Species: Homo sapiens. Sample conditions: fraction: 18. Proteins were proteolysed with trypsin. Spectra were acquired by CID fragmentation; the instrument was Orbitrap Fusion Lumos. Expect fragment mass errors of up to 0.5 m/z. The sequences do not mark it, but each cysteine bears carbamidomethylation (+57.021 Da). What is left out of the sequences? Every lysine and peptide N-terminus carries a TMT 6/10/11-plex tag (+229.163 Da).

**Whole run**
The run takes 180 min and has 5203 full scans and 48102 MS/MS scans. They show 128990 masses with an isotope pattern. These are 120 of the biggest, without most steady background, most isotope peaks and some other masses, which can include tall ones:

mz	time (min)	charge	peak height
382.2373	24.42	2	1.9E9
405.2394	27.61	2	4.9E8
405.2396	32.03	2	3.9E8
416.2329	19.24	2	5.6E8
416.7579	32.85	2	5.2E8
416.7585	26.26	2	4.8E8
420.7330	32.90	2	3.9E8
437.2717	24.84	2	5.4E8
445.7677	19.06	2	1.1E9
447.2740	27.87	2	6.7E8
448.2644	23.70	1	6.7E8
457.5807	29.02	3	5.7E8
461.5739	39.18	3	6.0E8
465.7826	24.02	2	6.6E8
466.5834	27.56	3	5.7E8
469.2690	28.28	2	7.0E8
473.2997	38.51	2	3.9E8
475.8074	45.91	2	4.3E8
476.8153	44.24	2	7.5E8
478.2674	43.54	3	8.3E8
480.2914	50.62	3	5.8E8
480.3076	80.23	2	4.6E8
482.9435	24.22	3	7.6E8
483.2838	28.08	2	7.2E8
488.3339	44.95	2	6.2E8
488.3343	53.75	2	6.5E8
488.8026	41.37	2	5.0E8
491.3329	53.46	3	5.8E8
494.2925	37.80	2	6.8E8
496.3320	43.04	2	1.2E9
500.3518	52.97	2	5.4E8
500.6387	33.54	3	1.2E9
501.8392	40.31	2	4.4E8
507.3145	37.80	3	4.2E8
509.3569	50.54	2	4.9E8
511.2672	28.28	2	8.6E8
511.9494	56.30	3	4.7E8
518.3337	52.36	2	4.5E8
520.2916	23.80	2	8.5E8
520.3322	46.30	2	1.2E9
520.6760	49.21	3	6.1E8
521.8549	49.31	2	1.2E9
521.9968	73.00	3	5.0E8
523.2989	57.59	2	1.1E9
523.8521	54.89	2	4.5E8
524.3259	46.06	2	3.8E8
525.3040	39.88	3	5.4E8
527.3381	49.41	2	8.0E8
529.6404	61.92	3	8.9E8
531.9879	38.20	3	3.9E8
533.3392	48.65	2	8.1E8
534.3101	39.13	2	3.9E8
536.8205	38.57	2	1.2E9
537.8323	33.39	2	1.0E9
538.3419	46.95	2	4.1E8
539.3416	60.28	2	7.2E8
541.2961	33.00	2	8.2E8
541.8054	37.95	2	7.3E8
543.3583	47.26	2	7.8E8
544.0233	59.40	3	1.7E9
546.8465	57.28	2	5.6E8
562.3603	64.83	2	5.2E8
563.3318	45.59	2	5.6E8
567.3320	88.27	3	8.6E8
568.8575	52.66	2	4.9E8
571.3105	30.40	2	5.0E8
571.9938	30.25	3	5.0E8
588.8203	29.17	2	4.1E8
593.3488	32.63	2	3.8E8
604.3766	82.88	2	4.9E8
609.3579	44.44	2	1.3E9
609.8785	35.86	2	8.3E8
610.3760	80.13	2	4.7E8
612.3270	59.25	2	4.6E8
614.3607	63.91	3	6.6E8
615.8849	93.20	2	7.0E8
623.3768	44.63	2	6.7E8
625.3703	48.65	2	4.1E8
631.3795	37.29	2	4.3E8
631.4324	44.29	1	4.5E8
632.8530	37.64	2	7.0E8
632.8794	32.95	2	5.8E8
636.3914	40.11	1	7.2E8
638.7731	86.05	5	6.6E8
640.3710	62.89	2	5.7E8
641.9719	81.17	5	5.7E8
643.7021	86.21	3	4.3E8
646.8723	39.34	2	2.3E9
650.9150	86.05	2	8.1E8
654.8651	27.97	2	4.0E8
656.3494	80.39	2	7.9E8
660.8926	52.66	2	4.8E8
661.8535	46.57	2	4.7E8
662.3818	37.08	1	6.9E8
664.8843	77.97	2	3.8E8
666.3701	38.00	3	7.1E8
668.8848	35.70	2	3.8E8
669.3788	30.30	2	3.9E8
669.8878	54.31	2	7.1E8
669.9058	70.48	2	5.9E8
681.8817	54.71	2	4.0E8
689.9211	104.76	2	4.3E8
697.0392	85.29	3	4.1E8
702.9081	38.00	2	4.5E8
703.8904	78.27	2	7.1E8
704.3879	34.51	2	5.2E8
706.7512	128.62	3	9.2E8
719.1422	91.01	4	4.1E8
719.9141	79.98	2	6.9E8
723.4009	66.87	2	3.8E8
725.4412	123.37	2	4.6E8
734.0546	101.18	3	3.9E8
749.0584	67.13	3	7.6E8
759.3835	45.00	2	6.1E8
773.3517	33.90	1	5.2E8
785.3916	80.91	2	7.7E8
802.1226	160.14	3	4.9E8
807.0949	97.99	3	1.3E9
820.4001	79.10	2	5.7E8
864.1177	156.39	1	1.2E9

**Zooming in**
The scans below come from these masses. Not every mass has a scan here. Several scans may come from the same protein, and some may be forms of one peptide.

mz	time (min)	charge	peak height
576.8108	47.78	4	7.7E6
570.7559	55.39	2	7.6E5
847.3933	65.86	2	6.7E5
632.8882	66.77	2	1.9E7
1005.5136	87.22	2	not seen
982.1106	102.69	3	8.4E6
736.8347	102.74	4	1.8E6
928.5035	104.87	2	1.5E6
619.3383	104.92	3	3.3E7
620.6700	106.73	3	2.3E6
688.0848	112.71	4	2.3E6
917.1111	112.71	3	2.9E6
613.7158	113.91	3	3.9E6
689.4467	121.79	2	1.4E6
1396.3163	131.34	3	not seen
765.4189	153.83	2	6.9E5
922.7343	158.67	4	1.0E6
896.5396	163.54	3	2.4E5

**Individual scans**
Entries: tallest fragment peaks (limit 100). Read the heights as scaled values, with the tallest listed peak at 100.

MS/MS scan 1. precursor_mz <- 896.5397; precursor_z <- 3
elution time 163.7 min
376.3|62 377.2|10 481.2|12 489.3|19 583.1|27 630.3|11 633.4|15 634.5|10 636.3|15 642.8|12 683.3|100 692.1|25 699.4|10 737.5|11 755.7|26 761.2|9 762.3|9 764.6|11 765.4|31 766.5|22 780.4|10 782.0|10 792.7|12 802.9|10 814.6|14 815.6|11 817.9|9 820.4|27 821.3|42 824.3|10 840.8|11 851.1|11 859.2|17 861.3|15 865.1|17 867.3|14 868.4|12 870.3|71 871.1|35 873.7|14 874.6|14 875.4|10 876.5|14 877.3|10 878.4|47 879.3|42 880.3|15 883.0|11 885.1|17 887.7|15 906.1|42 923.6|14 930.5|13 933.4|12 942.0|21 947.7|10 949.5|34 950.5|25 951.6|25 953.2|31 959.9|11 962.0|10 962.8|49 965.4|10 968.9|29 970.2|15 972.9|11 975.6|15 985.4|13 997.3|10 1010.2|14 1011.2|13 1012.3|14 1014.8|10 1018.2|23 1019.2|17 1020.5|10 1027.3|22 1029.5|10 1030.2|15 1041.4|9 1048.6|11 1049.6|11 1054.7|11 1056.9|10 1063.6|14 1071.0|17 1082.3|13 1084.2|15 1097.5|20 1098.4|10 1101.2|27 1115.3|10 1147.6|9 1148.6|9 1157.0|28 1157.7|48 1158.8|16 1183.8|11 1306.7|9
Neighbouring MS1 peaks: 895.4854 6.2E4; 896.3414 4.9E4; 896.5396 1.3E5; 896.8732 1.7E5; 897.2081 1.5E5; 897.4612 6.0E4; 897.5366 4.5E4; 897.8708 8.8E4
Fragment matches: 376.3 -> y1, 489.3 -> y2, 636.3 -> y3, 765.4 -> y4, 878.4 -> y5, 949.5 -> y6, 1048.6 -> y7, 737.5 -> b5, 692.1 -> b12++, 820.4 -> b15++, 870.3 -> b16++, 962.0 -> b18++, 953.2 -> b18-H2O++, 377.2 -> y1 isotope, 950.5 -> y6 isotope
Putative IDs: {"IIPAIATTTATVSGLVALEM[Oxidation]IK": "fairly confident, 90%"}
Source protein: Ubiquitin-like modifier-activating enzyme 6 (UBA6, A0AVT1)

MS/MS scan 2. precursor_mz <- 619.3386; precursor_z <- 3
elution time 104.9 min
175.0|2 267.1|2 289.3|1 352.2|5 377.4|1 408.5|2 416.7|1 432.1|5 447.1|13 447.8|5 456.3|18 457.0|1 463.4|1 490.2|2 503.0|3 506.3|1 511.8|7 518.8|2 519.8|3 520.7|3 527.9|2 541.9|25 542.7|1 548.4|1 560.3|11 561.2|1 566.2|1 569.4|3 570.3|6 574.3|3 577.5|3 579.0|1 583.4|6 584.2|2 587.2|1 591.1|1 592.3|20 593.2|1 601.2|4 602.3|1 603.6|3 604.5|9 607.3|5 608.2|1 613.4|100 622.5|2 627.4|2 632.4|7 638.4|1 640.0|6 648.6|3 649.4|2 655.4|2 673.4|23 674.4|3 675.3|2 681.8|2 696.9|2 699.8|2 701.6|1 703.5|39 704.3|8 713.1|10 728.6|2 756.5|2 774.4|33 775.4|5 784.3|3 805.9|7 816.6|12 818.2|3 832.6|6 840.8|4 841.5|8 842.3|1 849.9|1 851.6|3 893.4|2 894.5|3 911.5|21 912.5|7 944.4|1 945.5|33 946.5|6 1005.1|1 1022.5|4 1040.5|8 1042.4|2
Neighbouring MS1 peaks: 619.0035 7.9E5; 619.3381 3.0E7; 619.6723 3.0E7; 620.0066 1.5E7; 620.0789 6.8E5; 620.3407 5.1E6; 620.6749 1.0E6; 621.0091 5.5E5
Fragment matches: 560.3 -> y4, 673.4 -> y5, 774.4 -> y6, 911.5 -> y7, 456.3 -> y7++, 1040.5 -> y8, 520.7 -> y8++, 577.5 -> y9++, 632.4 -> b4, 703.5 -> b5, 816.6 -> b6, 945.5 -> b7, 541.9 -> b8++, 592.3 -> b9++, 713.1 -> b11++, 805.9 -> b12++, 841.5 -> b13++, 756.5 -> y6-H2O, 893.4 -> y7-H2O, 894.5 -> y7-NH3, 1022.5 -> y8-H2O, 561.2 -> y4 isotope, 674.4 -> y5 isotope, 704.3 -> b5 isotope, 775.4 -> y6 isotope, 912.5 -> y7 isotope, 946.5 -> b7 isotope
Putative IDs: {"SFPAAIEHTIQWAR": "confident, 99%"}
Source protein: Ubiquitin-like modifier-activating enzyme 6 (UBA6, A0AVT1)

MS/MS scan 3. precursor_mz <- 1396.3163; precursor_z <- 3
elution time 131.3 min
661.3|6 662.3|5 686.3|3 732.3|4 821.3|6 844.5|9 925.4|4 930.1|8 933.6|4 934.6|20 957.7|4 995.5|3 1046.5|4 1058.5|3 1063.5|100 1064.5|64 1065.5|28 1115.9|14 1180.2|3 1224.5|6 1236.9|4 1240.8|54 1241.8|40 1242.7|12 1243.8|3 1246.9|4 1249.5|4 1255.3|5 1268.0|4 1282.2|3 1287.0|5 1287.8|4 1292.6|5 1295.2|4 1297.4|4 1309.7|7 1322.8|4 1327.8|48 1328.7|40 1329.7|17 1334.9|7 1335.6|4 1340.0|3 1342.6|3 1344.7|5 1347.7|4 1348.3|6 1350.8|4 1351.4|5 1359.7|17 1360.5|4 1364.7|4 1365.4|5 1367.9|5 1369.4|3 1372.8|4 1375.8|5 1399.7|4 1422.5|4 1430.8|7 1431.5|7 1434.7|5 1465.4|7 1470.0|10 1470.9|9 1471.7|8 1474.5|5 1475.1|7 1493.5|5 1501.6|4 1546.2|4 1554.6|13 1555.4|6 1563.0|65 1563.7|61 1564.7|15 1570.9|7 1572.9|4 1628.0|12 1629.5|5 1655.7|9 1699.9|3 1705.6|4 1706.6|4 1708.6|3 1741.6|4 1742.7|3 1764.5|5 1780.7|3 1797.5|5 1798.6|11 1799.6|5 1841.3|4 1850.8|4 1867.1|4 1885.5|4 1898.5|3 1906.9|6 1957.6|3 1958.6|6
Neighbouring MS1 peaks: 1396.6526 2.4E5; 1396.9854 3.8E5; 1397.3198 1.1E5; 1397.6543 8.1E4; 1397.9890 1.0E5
Fragment matches: nothing assigned
Putative IDs: unassigned

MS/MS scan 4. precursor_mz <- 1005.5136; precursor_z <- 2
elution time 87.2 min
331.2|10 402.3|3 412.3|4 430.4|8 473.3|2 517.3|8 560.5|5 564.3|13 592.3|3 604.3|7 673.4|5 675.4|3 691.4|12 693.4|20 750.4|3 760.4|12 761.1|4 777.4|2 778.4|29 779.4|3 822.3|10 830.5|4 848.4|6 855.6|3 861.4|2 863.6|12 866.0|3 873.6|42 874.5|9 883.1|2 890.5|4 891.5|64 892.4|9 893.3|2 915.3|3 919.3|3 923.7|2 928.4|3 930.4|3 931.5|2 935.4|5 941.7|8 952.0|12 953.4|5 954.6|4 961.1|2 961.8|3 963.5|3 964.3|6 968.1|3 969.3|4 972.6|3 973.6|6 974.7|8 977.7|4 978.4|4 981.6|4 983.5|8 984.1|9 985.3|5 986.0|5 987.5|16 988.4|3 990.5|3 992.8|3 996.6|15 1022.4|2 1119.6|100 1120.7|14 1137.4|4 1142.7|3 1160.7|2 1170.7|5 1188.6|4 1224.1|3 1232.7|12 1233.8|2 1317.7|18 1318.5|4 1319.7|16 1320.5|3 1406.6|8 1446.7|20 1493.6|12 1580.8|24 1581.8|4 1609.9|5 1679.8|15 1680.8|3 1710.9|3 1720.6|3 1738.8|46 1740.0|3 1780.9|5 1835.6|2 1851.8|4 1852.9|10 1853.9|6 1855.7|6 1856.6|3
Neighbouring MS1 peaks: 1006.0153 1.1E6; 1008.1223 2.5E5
Fragment matches: 564.3 -> y4, 693.4 -> y5, 822.3 -> y6, 935.4 -> y7, 1022.4 -> y8, 1119.6 -> y9, 1232.7 -> y10, 1319.7 -> y11, 1406.6 -> y12, 1493.6 -> y13, 1580.8 -> y14, 1679.8 -> y15, 331.2 -> b1, 430.4 -> b2, 517.3 -> b3, 604.3 -> b4, 691.4 -> b5, 778.4 -> b6, 891.5 -> b7, 1188.6 -> b10, 1317.7 -> b11, 1446.7 -> b12, 1609.9 -> b13, 1738.8 -> b14, 675.4 -> y5-H2O, 412.3 -> b2-H2O, 673.4 -> b5-H2O, 760.4 -> b6-H2O, 873.6 -> b7-H2O, 1170.7 -> b10-H2O, 402.3 -> a2, 750.4 -> a6, 863.6 -> a7, 1160.7 -> a10, 1710.9 -> a14, 996.6 -> prec-H2O++, 779.4 -> b6 isotope, 874.5 -> b7-H2O isotope, 892.4 -> b7 isotope, 1120.7 -> y9 isotope, 1233.8 -> y10 isotope, 1318.5 -> b11 isotope, 1320.5 -> y11 isotope, 1581.8 -> y14 isotope, 1680.8 -> y15 isotope, 1740.0 -> b14 isotope
Putative IDs: {"TVSSSSLPSLEEYEPR": "confident, 99%"}
Source protein: Probable helicase with zinc finger domain (HELZ, P42694)

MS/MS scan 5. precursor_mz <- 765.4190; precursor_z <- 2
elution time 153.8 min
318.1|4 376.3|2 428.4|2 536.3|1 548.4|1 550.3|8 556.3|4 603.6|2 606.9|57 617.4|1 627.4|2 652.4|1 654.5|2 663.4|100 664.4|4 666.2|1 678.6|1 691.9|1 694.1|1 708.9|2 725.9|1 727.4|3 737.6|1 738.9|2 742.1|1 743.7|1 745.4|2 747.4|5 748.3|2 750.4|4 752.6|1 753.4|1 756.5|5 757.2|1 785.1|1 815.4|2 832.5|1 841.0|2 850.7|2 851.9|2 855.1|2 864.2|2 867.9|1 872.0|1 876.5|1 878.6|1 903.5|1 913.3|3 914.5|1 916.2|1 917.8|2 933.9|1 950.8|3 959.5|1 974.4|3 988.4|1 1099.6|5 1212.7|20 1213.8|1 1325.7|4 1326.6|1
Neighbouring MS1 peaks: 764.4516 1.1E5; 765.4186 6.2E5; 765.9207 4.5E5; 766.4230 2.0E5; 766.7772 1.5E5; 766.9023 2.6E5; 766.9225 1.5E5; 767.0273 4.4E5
Fragment matches: 318.1 -> y2, 974.4 -> y8, 556.3 -> b4, 627.4 -> b5, 913.3 -> b8, 1099.6 -> b9, 1212.7 -> b10, 1325.7 -> b11, 756.5 -> prec-H2O++, 914.5 -> b8 isotope, 1213.8 -> b10 isotope, 1326.6 -> b11 isotope
Putative IDs: {"VGAVAGNDWLIW": "fairly confident, 90%"}
Source protein: Nucleoporin Nup37 (NUP37, Q8NFH4)

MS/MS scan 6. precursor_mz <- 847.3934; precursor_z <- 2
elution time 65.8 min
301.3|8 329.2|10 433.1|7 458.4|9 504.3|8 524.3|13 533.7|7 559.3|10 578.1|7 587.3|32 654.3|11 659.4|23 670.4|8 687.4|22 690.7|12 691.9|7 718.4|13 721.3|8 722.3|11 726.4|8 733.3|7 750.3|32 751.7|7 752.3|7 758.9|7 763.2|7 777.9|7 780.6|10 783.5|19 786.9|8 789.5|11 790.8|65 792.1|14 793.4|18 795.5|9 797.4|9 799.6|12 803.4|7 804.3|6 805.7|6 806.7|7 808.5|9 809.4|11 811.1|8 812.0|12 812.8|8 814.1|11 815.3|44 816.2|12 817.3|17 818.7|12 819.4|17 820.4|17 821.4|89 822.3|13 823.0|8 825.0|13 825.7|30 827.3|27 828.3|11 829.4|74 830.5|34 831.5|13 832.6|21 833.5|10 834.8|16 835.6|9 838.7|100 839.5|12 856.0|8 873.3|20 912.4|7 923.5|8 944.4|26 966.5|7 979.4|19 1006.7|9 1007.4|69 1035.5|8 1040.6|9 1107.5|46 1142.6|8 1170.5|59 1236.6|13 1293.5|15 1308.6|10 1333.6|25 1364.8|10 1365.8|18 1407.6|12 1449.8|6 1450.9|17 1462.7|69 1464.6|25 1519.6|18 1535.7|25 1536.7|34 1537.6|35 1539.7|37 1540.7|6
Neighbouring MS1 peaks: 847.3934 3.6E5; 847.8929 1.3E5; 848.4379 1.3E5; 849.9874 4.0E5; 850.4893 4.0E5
Fragment matches: 524.3 -> y4, 687.4 -> y5, 873.3 -> y6, 944.4 -> y7, 1107.5 -> y8, 1236.6 -> y9, 1293.5 -> y10, 1407.6 -> y11, 458.4 -> b3, 587.3 -> b4, 750.3 -> b5, 821.4 -> b6, 1007.4 -> b7, 1170.5 -> b8, 1333.6 -> b9, 1462.7 -> b10, 1519.6 -> b11, 733.3 -> b5-NH3, 803.4 -> b6-H2O, 559.3 -> a4, 722.3 -> a5, 979.4 -> a7, 838.7 -> prec-H2O++, 822.3 -> b6 isotope
Putative IDs: {"GNGEYAWYYEGR": "confident, 99%"}
Source protein: E3 ubiquitin-protein ligase RNF146 (RNF146, Q9NTX7)

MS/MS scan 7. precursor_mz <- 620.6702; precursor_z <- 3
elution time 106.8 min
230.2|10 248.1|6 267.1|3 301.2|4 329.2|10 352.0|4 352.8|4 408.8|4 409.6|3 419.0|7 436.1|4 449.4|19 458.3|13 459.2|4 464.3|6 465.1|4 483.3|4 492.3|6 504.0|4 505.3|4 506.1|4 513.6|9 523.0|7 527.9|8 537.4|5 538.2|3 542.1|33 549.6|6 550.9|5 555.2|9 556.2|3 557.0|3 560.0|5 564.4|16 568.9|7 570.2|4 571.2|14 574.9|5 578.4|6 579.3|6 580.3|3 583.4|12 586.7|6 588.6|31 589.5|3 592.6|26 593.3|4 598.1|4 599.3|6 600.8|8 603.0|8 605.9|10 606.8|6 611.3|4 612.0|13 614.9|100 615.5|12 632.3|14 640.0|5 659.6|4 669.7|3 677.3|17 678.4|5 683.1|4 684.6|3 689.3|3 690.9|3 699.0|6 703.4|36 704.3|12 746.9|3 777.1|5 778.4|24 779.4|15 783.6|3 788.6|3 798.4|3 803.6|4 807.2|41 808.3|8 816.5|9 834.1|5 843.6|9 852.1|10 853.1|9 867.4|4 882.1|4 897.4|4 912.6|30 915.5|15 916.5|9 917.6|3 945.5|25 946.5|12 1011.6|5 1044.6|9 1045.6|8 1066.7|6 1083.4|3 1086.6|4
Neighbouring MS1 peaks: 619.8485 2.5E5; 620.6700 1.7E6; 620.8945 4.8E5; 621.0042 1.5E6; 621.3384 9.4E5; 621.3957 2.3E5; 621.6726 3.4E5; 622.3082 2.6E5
Compared with scan 2, this peptide measures about 3.99 Da heavier. The peaks in common include scan 2's b4, b5, b6, b7, b8++ and b9++. Moved by the same mass, divided by the ion's charge: scan 2's b13++ to 843.6, y4 to 564.4, y5 to 677.3, y6 to 778.4, y7 to 915.5.
Fragment matches: 564.4 -> y4, 677.3 -> y5, 778.4 -> y6, 915.5 -> y7, 458.3 -> y7++, 1044.6 -> y8, 579.3 -> y9++, 699.0 -> y12++, 632.3 -> b4, 703.4 -> b5, 816.5 -> b6, 945.5 -> b7, 542.1 -> b8++, 592.6 -> b9++, 843.6 -> b13++, 449.4 -> y7-H2O++, 605.9 -> y10-H2O++, 798.4 -> b6-H2O, 583.4 -> b9-H2O++, 678.4 -> y5 isotope, 704.3 -> b5 isotope, 779.4 -> y6 isotope, 916.5 -> y7 isotope, 946.5 -> b7 isotope
Putative IDs: {"SFPAAIEHTIQW[Trp->Kynurenin]AR": "fairly confident, 90%"}
Source protein: Ubiquitin-like modifier-activating enzyme 6 (UBA6, A0AVT1)

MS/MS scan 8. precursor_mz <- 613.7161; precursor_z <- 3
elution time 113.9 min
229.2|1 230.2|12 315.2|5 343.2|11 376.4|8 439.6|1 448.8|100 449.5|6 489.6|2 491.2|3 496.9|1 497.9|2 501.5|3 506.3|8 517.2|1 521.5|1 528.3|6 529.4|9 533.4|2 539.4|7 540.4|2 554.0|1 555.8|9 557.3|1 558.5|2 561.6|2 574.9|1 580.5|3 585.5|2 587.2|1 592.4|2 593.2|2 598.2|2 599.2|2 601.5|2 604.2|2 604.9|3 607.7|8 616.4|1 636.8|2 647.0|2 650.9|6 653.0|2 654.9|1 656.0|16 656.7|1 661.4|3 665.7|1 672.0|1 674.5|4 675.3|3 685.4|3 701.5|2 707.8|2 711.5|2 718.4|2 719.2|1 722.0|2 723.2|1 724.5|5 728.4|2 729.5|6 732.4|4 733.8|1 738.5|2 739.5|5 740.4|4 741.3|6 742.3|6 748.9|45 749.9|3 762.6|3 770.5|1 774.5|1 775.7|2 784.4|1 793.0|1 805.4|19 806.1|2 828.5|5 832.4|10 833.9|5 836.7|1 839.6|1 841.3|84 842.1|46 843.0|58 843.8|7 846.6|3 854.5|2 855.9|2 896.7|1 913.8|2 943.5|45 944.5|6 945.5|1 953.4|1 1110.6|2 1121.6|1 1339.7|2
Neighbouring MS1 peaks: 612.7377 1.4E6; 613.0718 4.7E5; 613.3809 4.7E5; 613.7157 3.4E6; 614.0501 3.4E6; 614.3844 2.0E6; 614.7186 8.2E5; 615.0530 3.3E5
Fragment matches: 376.4 -> y1, 539.4 -> y2, 448.8 -> y3++, 506.3 -> y4++, 1110.6 -> y5, 555.8 -> y5++, 656.0 -> y7++, 748.9 -> y8++, 343.2 -> b1, 529.4 -> b2, 729.5 -> b4, 828.5 -> b5, 943.5 -> b6, 650.9 -> b7++, 732.4 -> b8++, 647.0 -> y7-H2O++, 315.2 -> a1, 607.7 -> prec-H2O+++, 540.4 -> y2 isotope, 944.5 -> b6 isotope
Putative IDs: {"LWSIVDKYK": "confident, 99%"}
Source protein: Acetyl-coenzyme A synthetase, cytoplasmic (ACSS2, Q9NR19)

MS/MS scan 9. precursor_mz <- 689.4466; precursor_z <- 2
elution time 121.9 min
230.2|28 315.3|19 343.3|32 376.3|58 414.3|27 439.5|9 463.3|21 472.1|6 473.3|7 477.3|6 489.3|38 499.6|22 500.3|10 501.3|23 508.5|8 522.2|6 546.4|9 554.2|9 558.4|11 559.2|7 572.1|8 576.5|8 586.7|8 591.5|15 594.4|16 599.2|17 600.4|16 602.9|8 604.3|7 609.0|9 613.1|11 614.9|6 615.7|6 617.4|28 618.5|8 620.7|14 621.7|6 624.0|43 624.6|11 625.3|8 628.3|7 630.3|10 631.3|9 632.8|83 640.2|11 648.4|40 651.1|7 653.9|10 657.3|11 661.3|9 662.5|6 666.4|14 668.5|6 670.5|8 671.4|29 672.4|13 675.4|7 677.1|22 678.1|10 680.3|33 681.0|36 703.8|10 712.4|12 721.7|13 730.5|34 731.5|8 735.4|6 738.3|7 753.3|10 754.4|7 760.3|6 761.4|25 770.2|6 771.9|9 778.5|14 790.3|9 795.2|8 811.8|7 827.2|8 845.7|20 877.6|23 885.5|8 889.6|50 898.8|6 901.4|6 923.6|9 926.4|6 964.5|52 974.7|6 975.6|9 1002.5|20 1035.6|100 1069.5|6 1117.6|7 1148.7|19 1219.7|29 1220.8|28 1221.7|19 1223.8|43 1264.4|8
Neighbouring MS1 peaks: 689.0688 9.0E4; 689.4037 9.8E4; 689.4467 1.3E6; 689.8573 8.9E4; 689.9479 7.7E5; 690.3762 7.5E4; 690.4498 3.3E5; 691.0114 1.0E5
Fragment matches: 376.3 -> y1, 489.3 -> y2, 617.4 -> y3, 730.5 -> y4, 877.6 -> y5, 439.5 -> y5++, 964.5 -> y6, 1035.6 -> y7, 343.3 -> b1, 414.3 -> b2, 501.3 -> b3, 648.4 -> b4, 761.4 -> b5, 889.6 -> b6, 1002.5 -> b7, 630.3 -> b4-H2O, 315.3 -> a1, 473.3 -> a3, 974.7 -> a7, 680.3 -> prec-H2O++, 618.5 -> y3 isotope, 731.5 -> y4 isotope
Putative IDs: {"IASFLQLK": "confident, 99%"}
Source protein: Probable helicase with zinc finger domain (HELZ, P42694)

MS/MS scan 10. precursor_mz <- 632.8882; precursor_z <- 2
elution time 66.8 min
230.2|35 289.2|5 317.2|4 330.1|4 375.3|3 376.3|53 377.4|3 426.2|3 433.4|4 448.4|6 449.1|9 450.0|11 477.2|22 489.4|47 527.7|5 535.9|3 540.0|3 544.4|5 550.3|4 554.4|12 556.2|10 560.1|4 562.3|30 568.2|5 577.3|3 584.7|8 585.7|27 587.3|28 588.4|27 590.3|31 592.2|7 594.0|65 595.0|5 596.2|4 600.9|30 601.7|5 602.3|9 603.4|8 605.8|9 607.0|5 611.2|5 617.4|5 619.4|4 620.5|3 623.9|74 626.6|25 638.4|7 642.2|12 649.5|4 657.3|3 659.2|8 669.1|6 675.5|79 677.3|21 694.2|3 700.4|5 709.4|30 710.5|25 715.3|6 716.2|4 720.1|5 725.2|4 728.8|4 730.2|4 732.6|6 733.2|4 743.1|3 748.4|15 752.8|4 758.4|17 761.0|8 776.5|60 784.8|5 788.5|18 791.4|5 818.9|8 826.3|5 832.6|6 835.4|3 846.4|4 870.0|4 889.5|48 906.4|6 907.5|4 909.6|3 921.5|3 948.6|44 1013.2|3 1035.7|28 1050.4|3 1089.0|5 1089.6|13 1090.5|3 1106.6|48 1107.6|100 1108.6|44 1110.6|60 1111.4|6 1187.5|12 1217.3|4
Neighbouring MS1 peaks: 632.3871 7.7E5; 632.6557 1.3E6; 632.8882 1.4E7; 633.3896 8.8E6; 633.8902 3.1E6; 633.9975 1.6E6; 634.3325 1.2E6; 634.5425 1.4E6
Fragment matches: 376.3 -> y1, 489.4 -> y2, 588.4 -> y3, 675.5 -> y4, 788.5 -> y5, 948.6 -> y6, 317.2 -> b1, 477.2 -> b2, 590.3 -> b3, 677.3 -> b4, 776.5 -> b5, 889.5 -> b6, 758.4 -> b5-H2O, 289.2 -> a1, 562.3 -> a3, 748.4 -> a5, 623.9 -> prec-H2O++, 377.4 -> y1 isotope
Putative IDs: {"SCISVLK": "tentative, 50%", "SCISVIK": "tentative, 50%"}
Mass alone cannot separate the I and L versions.
Source protein: E3 ubiquitin-protein ligase TRIM47 (TRIM47, Q96LD4) (or a close relative)

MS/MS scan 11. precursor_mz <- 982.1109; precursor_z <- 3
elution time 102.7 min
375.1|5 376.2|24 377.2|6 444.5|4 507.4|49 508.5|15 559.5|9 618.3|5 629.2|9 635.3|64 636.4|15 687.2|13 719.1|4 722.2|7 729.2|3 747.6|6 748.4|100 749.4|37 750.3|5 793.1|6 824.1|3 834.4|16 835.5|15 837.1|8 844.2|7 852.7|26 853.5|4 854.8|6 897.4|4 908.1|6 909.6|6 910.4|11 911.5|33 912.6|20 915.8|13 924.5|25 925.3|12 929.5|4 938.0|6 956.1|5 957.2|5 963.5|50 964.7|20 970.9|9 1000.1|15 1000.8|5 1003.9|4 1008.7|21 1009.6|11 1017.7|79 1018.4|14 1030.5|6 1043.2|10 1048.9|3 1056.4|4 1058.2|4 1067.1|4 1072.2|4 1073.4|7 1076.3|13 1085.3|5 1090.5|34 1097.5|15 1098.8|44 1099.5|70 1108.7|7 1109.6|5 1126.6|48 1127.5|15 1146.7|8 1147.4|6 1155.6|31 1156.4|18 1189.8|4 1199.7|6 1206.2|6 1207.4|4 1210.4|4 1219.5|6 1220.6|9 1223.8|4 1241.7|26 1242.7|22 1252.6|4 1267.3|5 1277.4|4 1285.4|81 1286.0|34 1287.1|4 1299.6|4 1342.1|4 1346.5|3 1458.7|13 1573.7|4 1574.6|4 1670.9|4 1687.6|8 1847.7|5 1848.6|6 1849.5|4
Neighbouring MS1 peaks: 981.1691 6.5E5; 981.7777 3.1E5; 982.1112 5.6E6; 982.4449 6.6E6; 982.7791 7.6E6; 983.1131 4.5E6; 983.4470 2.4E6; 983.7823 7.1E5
Fragment matches: 376.2 -> y1, 507.4 -> y2, 635.3 -> y3, 748.4 -> y4, 911.5 -> y5, 1097.5 -> y7, 629.2 -> y8++, 824.1 -> y11++, 852.7 -> y12++, 687.2 -> b4, 834.4 -> b5, 963.5 -> b6, 1126.6 -> b7, 1241.7 -> b8, 1458.7 -> b10, 1573.7 -> b11, 1687.6 -> b12, 1847.7 -> b13, 924.5 -> b13++, 1017.7 -> b15++, 1098.8 -> b16++, 1155.6 -> b17++, 1219.5 -> b18++, 1285.4 -> b19++, 618.3 -> y3-NH3, 377.2 -> y1 isotope, 508.5 -> y2 isotope, 636.4 -> y3 isotope, 749.4 -> y4 isotope, 912.6 -> y5 isotope, 1127.5 -> b7 isotope, 1242.7 -> b8 isotope, 1574.6 -> b11 isotope, 1848.6 -> b13 isotope
Putative IDs: {"TIDQFEYDGCDNCDAYLQMK": "confident, 99%"}
Source protein: Transcription elongation factor SPT4 (SUPT4H1, P63272)

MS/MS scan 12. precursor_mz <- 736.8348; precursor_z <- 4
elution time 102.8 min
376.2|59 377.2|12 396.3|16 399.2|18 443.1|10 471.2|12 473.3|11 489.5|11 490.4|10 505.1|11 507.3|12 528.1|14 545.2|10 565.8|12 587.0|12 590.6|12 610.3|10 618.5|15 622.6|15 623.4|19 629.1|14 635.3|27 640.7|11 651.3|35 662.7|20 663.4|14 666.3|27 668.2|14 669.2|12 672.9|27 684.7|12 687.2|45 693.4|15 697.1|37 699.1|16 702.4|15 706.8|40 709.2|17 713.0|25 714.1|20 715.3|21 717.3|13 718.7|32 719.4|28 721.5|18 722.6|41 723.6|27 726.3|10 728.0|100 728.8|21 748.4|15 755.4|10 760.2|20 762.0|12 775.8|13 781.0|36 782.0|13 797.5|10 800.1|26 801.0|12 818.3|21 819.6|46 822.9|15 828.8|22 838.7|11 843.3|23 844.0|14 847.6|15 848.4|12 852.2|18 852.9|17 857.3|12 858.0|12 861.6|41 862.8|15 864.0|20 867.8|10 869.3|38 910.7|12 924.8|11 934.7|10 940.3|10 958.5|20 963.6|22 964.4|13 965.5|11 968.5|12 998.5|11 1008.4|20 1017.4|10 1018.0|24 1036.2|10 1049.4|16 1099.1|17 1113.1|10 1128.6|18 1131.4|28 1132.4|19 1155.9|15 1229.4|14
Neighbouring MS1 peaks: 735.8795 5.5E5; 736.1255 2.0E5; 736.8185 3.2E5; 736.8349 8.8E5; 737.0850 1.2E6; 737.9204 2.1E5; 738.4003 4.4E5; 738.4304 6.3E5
Same neutral mass as scan 11, at another charge and at about the same time. Shared peaks include scan 11's b4, b6, b15++, b16++, y1, y2, y3 and y4.
Fragment matches: 376.2 -> y1, 507.3 -> y2, 635.3 -> y3, 748.4 -> y4, 687.2 -> b4, 963.6 -> b6, 1017.4 -> b15++, 1099.1 -> b16++, 377.2 -> y1 isotope, 964.4 -> b6 isotope
Putative IDs: {"TIDQFEYDGCDNCDAYLQMK": "fairly confident, 90%"}
Source protein: Transcription elongation factor SPT4 (SUPT4H1, P63272)

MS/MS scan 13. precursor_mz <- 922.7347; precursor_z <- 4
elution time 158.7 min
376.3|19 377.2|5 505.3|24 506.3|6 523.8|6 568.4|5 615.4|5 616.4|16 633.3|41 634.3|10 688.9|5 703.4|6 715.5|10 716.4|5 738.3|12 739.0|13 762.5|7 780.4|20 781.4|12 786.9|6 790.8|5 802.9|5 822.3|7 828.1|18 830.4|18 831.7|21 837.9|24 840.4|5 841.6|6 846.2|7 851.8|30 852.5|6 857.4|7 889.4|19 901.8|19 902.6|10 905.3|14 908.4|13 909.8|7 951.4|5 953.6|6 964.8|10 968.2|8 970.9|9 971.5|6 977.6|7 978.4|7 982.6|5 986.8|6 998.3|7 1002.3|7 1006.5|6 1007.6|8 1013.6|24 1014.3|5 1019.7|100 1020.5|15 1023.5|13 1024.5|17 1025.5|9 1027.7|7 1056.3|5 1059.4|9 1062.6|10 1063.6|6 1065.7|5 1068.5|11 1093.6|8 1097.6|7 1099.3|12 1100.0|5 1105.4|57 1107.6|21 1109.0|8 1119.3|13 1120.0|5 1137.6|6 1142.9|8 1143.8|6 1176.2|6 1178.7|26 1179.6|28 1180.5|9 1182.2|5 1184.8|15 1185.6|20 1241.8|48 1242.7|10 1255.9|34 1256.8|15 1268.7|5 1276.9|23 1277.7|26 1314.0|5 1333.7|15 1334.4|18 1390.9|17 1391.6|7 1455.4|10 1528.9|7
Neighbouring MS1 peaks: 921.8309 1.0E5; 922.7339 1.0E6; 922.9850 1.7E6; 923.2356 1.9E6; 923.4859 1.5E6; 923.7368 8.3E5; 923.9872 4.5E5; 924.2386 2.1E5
Fragment matches: 376.3 -> y1, 505.3 -> y2, 633.3 -> y3, 780.4 -> y4, 1023.5 -> y6, 1142.9 -> y18++, 1255.9 -> y20++, 1062.6 -> y26+++, 616.4 -> b3, 715.5 -> b4, 830.4 -> b5, 977.6 -> b6, 1178.7 -> b8, 1119.3 -> b18++, 1184.8 -> b19++, 1276.9 -> b21++, 1333.7 -> b22++, 1390.9 -> b23++, 615.4 -> y3-H2O, 1006.5 -> y6-NH3, 738.3 -> b11++ or y17+++, 908.4 -> y5 or b14++, 377.2 -> y1 isotope, 506.3 -> y2 isotope, 634.3 -> y3 isotope, 716.4 -> b4 isotope, 781.4 -> y4 isotope
Putative IDs: {"CLIVDFSNPEAPLEIHTAMLALDQFQEK": "confident, 99%"}
Source protein: Ubiquitin-like modifier-activating enzyme 6 (UBA6, A0AVT1)

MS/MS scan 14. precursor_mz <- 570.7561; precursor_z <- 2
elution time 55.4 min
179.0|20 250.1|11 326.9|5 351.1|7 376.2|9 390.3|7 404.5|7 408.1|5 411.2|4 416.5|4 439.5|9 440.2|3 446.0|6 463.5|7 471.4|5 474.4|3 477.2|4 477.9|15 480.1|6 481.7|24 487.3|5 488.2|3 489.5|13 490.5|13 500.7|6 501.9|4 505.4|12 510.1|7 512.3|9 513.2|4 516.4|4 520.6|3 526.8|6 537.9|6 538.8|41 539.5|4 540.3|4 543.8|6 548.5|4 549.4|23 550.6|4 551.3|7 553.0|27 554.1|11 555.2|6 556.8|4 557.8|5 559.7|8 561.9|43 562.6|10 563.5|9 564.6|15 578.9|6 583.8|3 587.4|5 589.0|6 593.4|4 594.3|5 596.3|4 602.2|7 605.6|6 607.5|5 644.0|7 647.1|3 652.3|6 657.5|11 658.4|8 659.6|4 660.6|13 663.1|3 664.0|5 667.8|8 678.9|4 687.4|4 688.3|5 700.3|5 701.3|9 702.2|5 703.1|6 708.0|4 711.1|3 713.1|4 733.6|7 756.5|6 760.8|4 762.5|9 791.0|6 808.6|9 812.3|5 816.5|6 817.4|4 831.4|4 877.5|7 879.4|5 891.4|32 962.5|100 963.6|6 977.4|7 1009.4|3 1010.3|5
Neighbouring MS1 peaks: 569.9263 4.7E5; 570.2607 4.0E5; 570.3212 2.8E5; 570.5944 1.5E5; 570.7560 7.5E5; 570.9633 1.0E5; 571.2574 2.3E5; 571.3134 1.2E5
Fragment matches: 179.0 -> y1, 250.1 -> y2, 538.8 -> y4, 652.3 -> y5, 812.3 -> y6, 489.5 -> b2, 602.2 -> b3, 762.5 -> b4, 891.4 -> b5, 962.5 -> b6, 471.4 -> b2-H2O, 561.9 -> prec-H2O++, 963.6 -> b6 isotope
Putative IDs: {"VCLCEAC": "confident, 98%"}
Source protein: E3 ubiquitin-protein ligase TRIM47 (TRIM47, Q96LD4)

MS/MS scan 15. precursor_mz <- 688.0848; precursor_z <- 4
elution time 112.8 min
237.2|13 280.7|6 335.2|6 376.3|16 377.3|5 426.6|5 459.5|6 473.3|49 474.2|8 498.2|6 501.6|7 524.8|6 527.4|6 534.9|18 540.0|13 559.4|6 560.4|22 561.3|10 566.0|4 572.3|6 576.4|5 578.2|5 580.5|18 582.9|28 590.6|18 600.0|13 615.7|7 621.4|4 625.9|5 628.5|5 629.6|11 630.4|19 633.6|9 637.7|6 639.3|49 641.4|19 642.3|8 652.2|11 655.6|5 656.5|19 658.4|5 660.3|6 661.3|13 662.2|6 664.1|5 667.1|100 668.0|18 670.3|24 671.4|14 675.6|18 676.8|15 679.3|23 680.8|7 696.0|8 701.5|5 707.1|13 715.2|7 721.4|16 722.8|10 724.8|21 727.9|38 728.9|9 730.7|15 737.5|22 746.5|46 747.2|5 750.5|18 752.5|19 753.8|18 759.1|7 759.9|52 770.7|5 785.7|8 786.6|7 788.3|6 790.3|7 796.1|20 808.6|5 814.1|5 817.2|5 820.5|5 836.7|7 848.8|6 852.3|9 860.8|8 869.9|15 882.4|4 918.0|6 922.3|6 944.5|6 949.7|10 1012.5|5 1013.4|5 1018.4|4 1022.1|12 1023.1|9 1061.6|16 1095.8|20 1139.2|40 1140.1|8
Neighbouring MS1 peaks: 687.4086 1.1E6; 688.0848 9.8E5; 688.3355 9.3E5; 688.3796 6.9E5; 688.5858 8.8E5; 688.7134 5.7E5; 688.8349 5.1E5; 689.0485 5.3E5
Fragment matches: 376.3 -> y1, 473.3 -> y2, 237.2 -> y2++, 560.4 -> y3, 808.6 -> y5, 639.3 -> y9++, 696.0 -> y10++, 746.5 -> y11++, 796.1 -> y12++, 869.9 -> y13++, 949.7 -> y14++, 633.6 -> y14+++, 576.4 -> b3, 852.3 -> b5, 1012.5 -> b6, 1095.8 -> b16++, 1139.2 -> b17++, 727.9 -> b10-H2O++, 1022.1 -> b15++ or y15-H2O++, 377.3 -> y1 isotope, 474.2 -> y2 isotope, 561.3 -> y3 isotope
Putative IDs: {"GECLYCFVTLCDGHTFSPK": "confident, 99%"}
Source protein: Acetyl-coenzyme A synthetase, cytoplasmic (ACSS2, Q9NR19)

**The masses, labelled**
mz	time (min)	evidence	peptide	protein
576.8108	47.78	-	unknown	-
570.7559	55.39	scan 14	VCLCEAC	TRIM47
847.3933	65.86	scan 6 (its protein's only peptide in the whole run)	GNGEYAWYYEGR	RNF146 (rests on one peptide)
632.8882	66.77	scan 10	SCISVLK (I or L uncertain)	TRIM47 (or a close relative)
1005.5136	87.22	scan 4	TVSSSSLPSLEEYEPR	HELZ
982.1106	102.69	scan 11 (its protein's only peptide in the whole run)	TIDQFEYDGCDNCDAYLQMK	SUPT4H1 (rests on one peptide)
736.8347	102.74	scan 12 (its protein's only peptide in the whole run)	TIDQFEYDGCDNCDAYLQMK	SUPT4H1 (rests on one peptide)
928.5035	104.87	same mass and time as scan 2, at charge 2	SFPAAIEHTIQWAR	UBA6
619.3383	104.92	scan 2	SFPAAIEHTIQWAR	UBA6
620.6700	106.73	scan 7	SFPAAIEHTIQW[Trp->Kynurenin]AR	UBA6
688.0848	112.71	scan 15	GECLYCFVTLCDGHTFSPK	ACSS2
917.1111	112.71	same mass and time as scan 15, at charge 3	GECLYCFVTLCDGHTFSPK	ACSS2
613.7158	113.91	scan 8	LWSIVDKYK	ACSS2
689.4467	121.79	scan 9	IASFLQLK	HELZ
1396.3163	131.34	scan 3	unknown	-
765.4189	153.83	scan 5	VGAVAGNDWLIW	NUP37
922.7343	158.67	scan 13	CLIVDFSNPEAPLEIHTAMLALDQFQEK	UBA6
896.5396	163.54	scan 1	IIPAIATTTATVSGLVALEM[Oxidation]IK	UBA6

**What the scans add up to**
- Scans 1, 2, 7 and 13: 3 peptides of Ubiquitin-like modifier-activating enzyme 6 (UBA6, A0AVT1). These scans cover residues 311-338, 629-642 and 890-911 of its 1052 residues.
- Scans 4 and 9: 2 peptides of Probable helicase with zinc finger domain (HELZ, P42694). These scans cover residues 64-71 and 1736-1751 of its 1942 residues.
- Scans 8 and 15: 2 peptides of Acetyl-coenzyme A synthetase, cytoplasmic (ACSS2, Q9NR19). These scans cover residues 394-402 and 608-626 of its 701 residues.
- Scans 10 and 14: 2 peptides of E3 ubiquitin-protein ligase TRIM47 (TRIM47, Q96LD4). These scans cover residues 198-204 and 630-636 of its 638 residues. 1 of the peptides could also come from a close relative.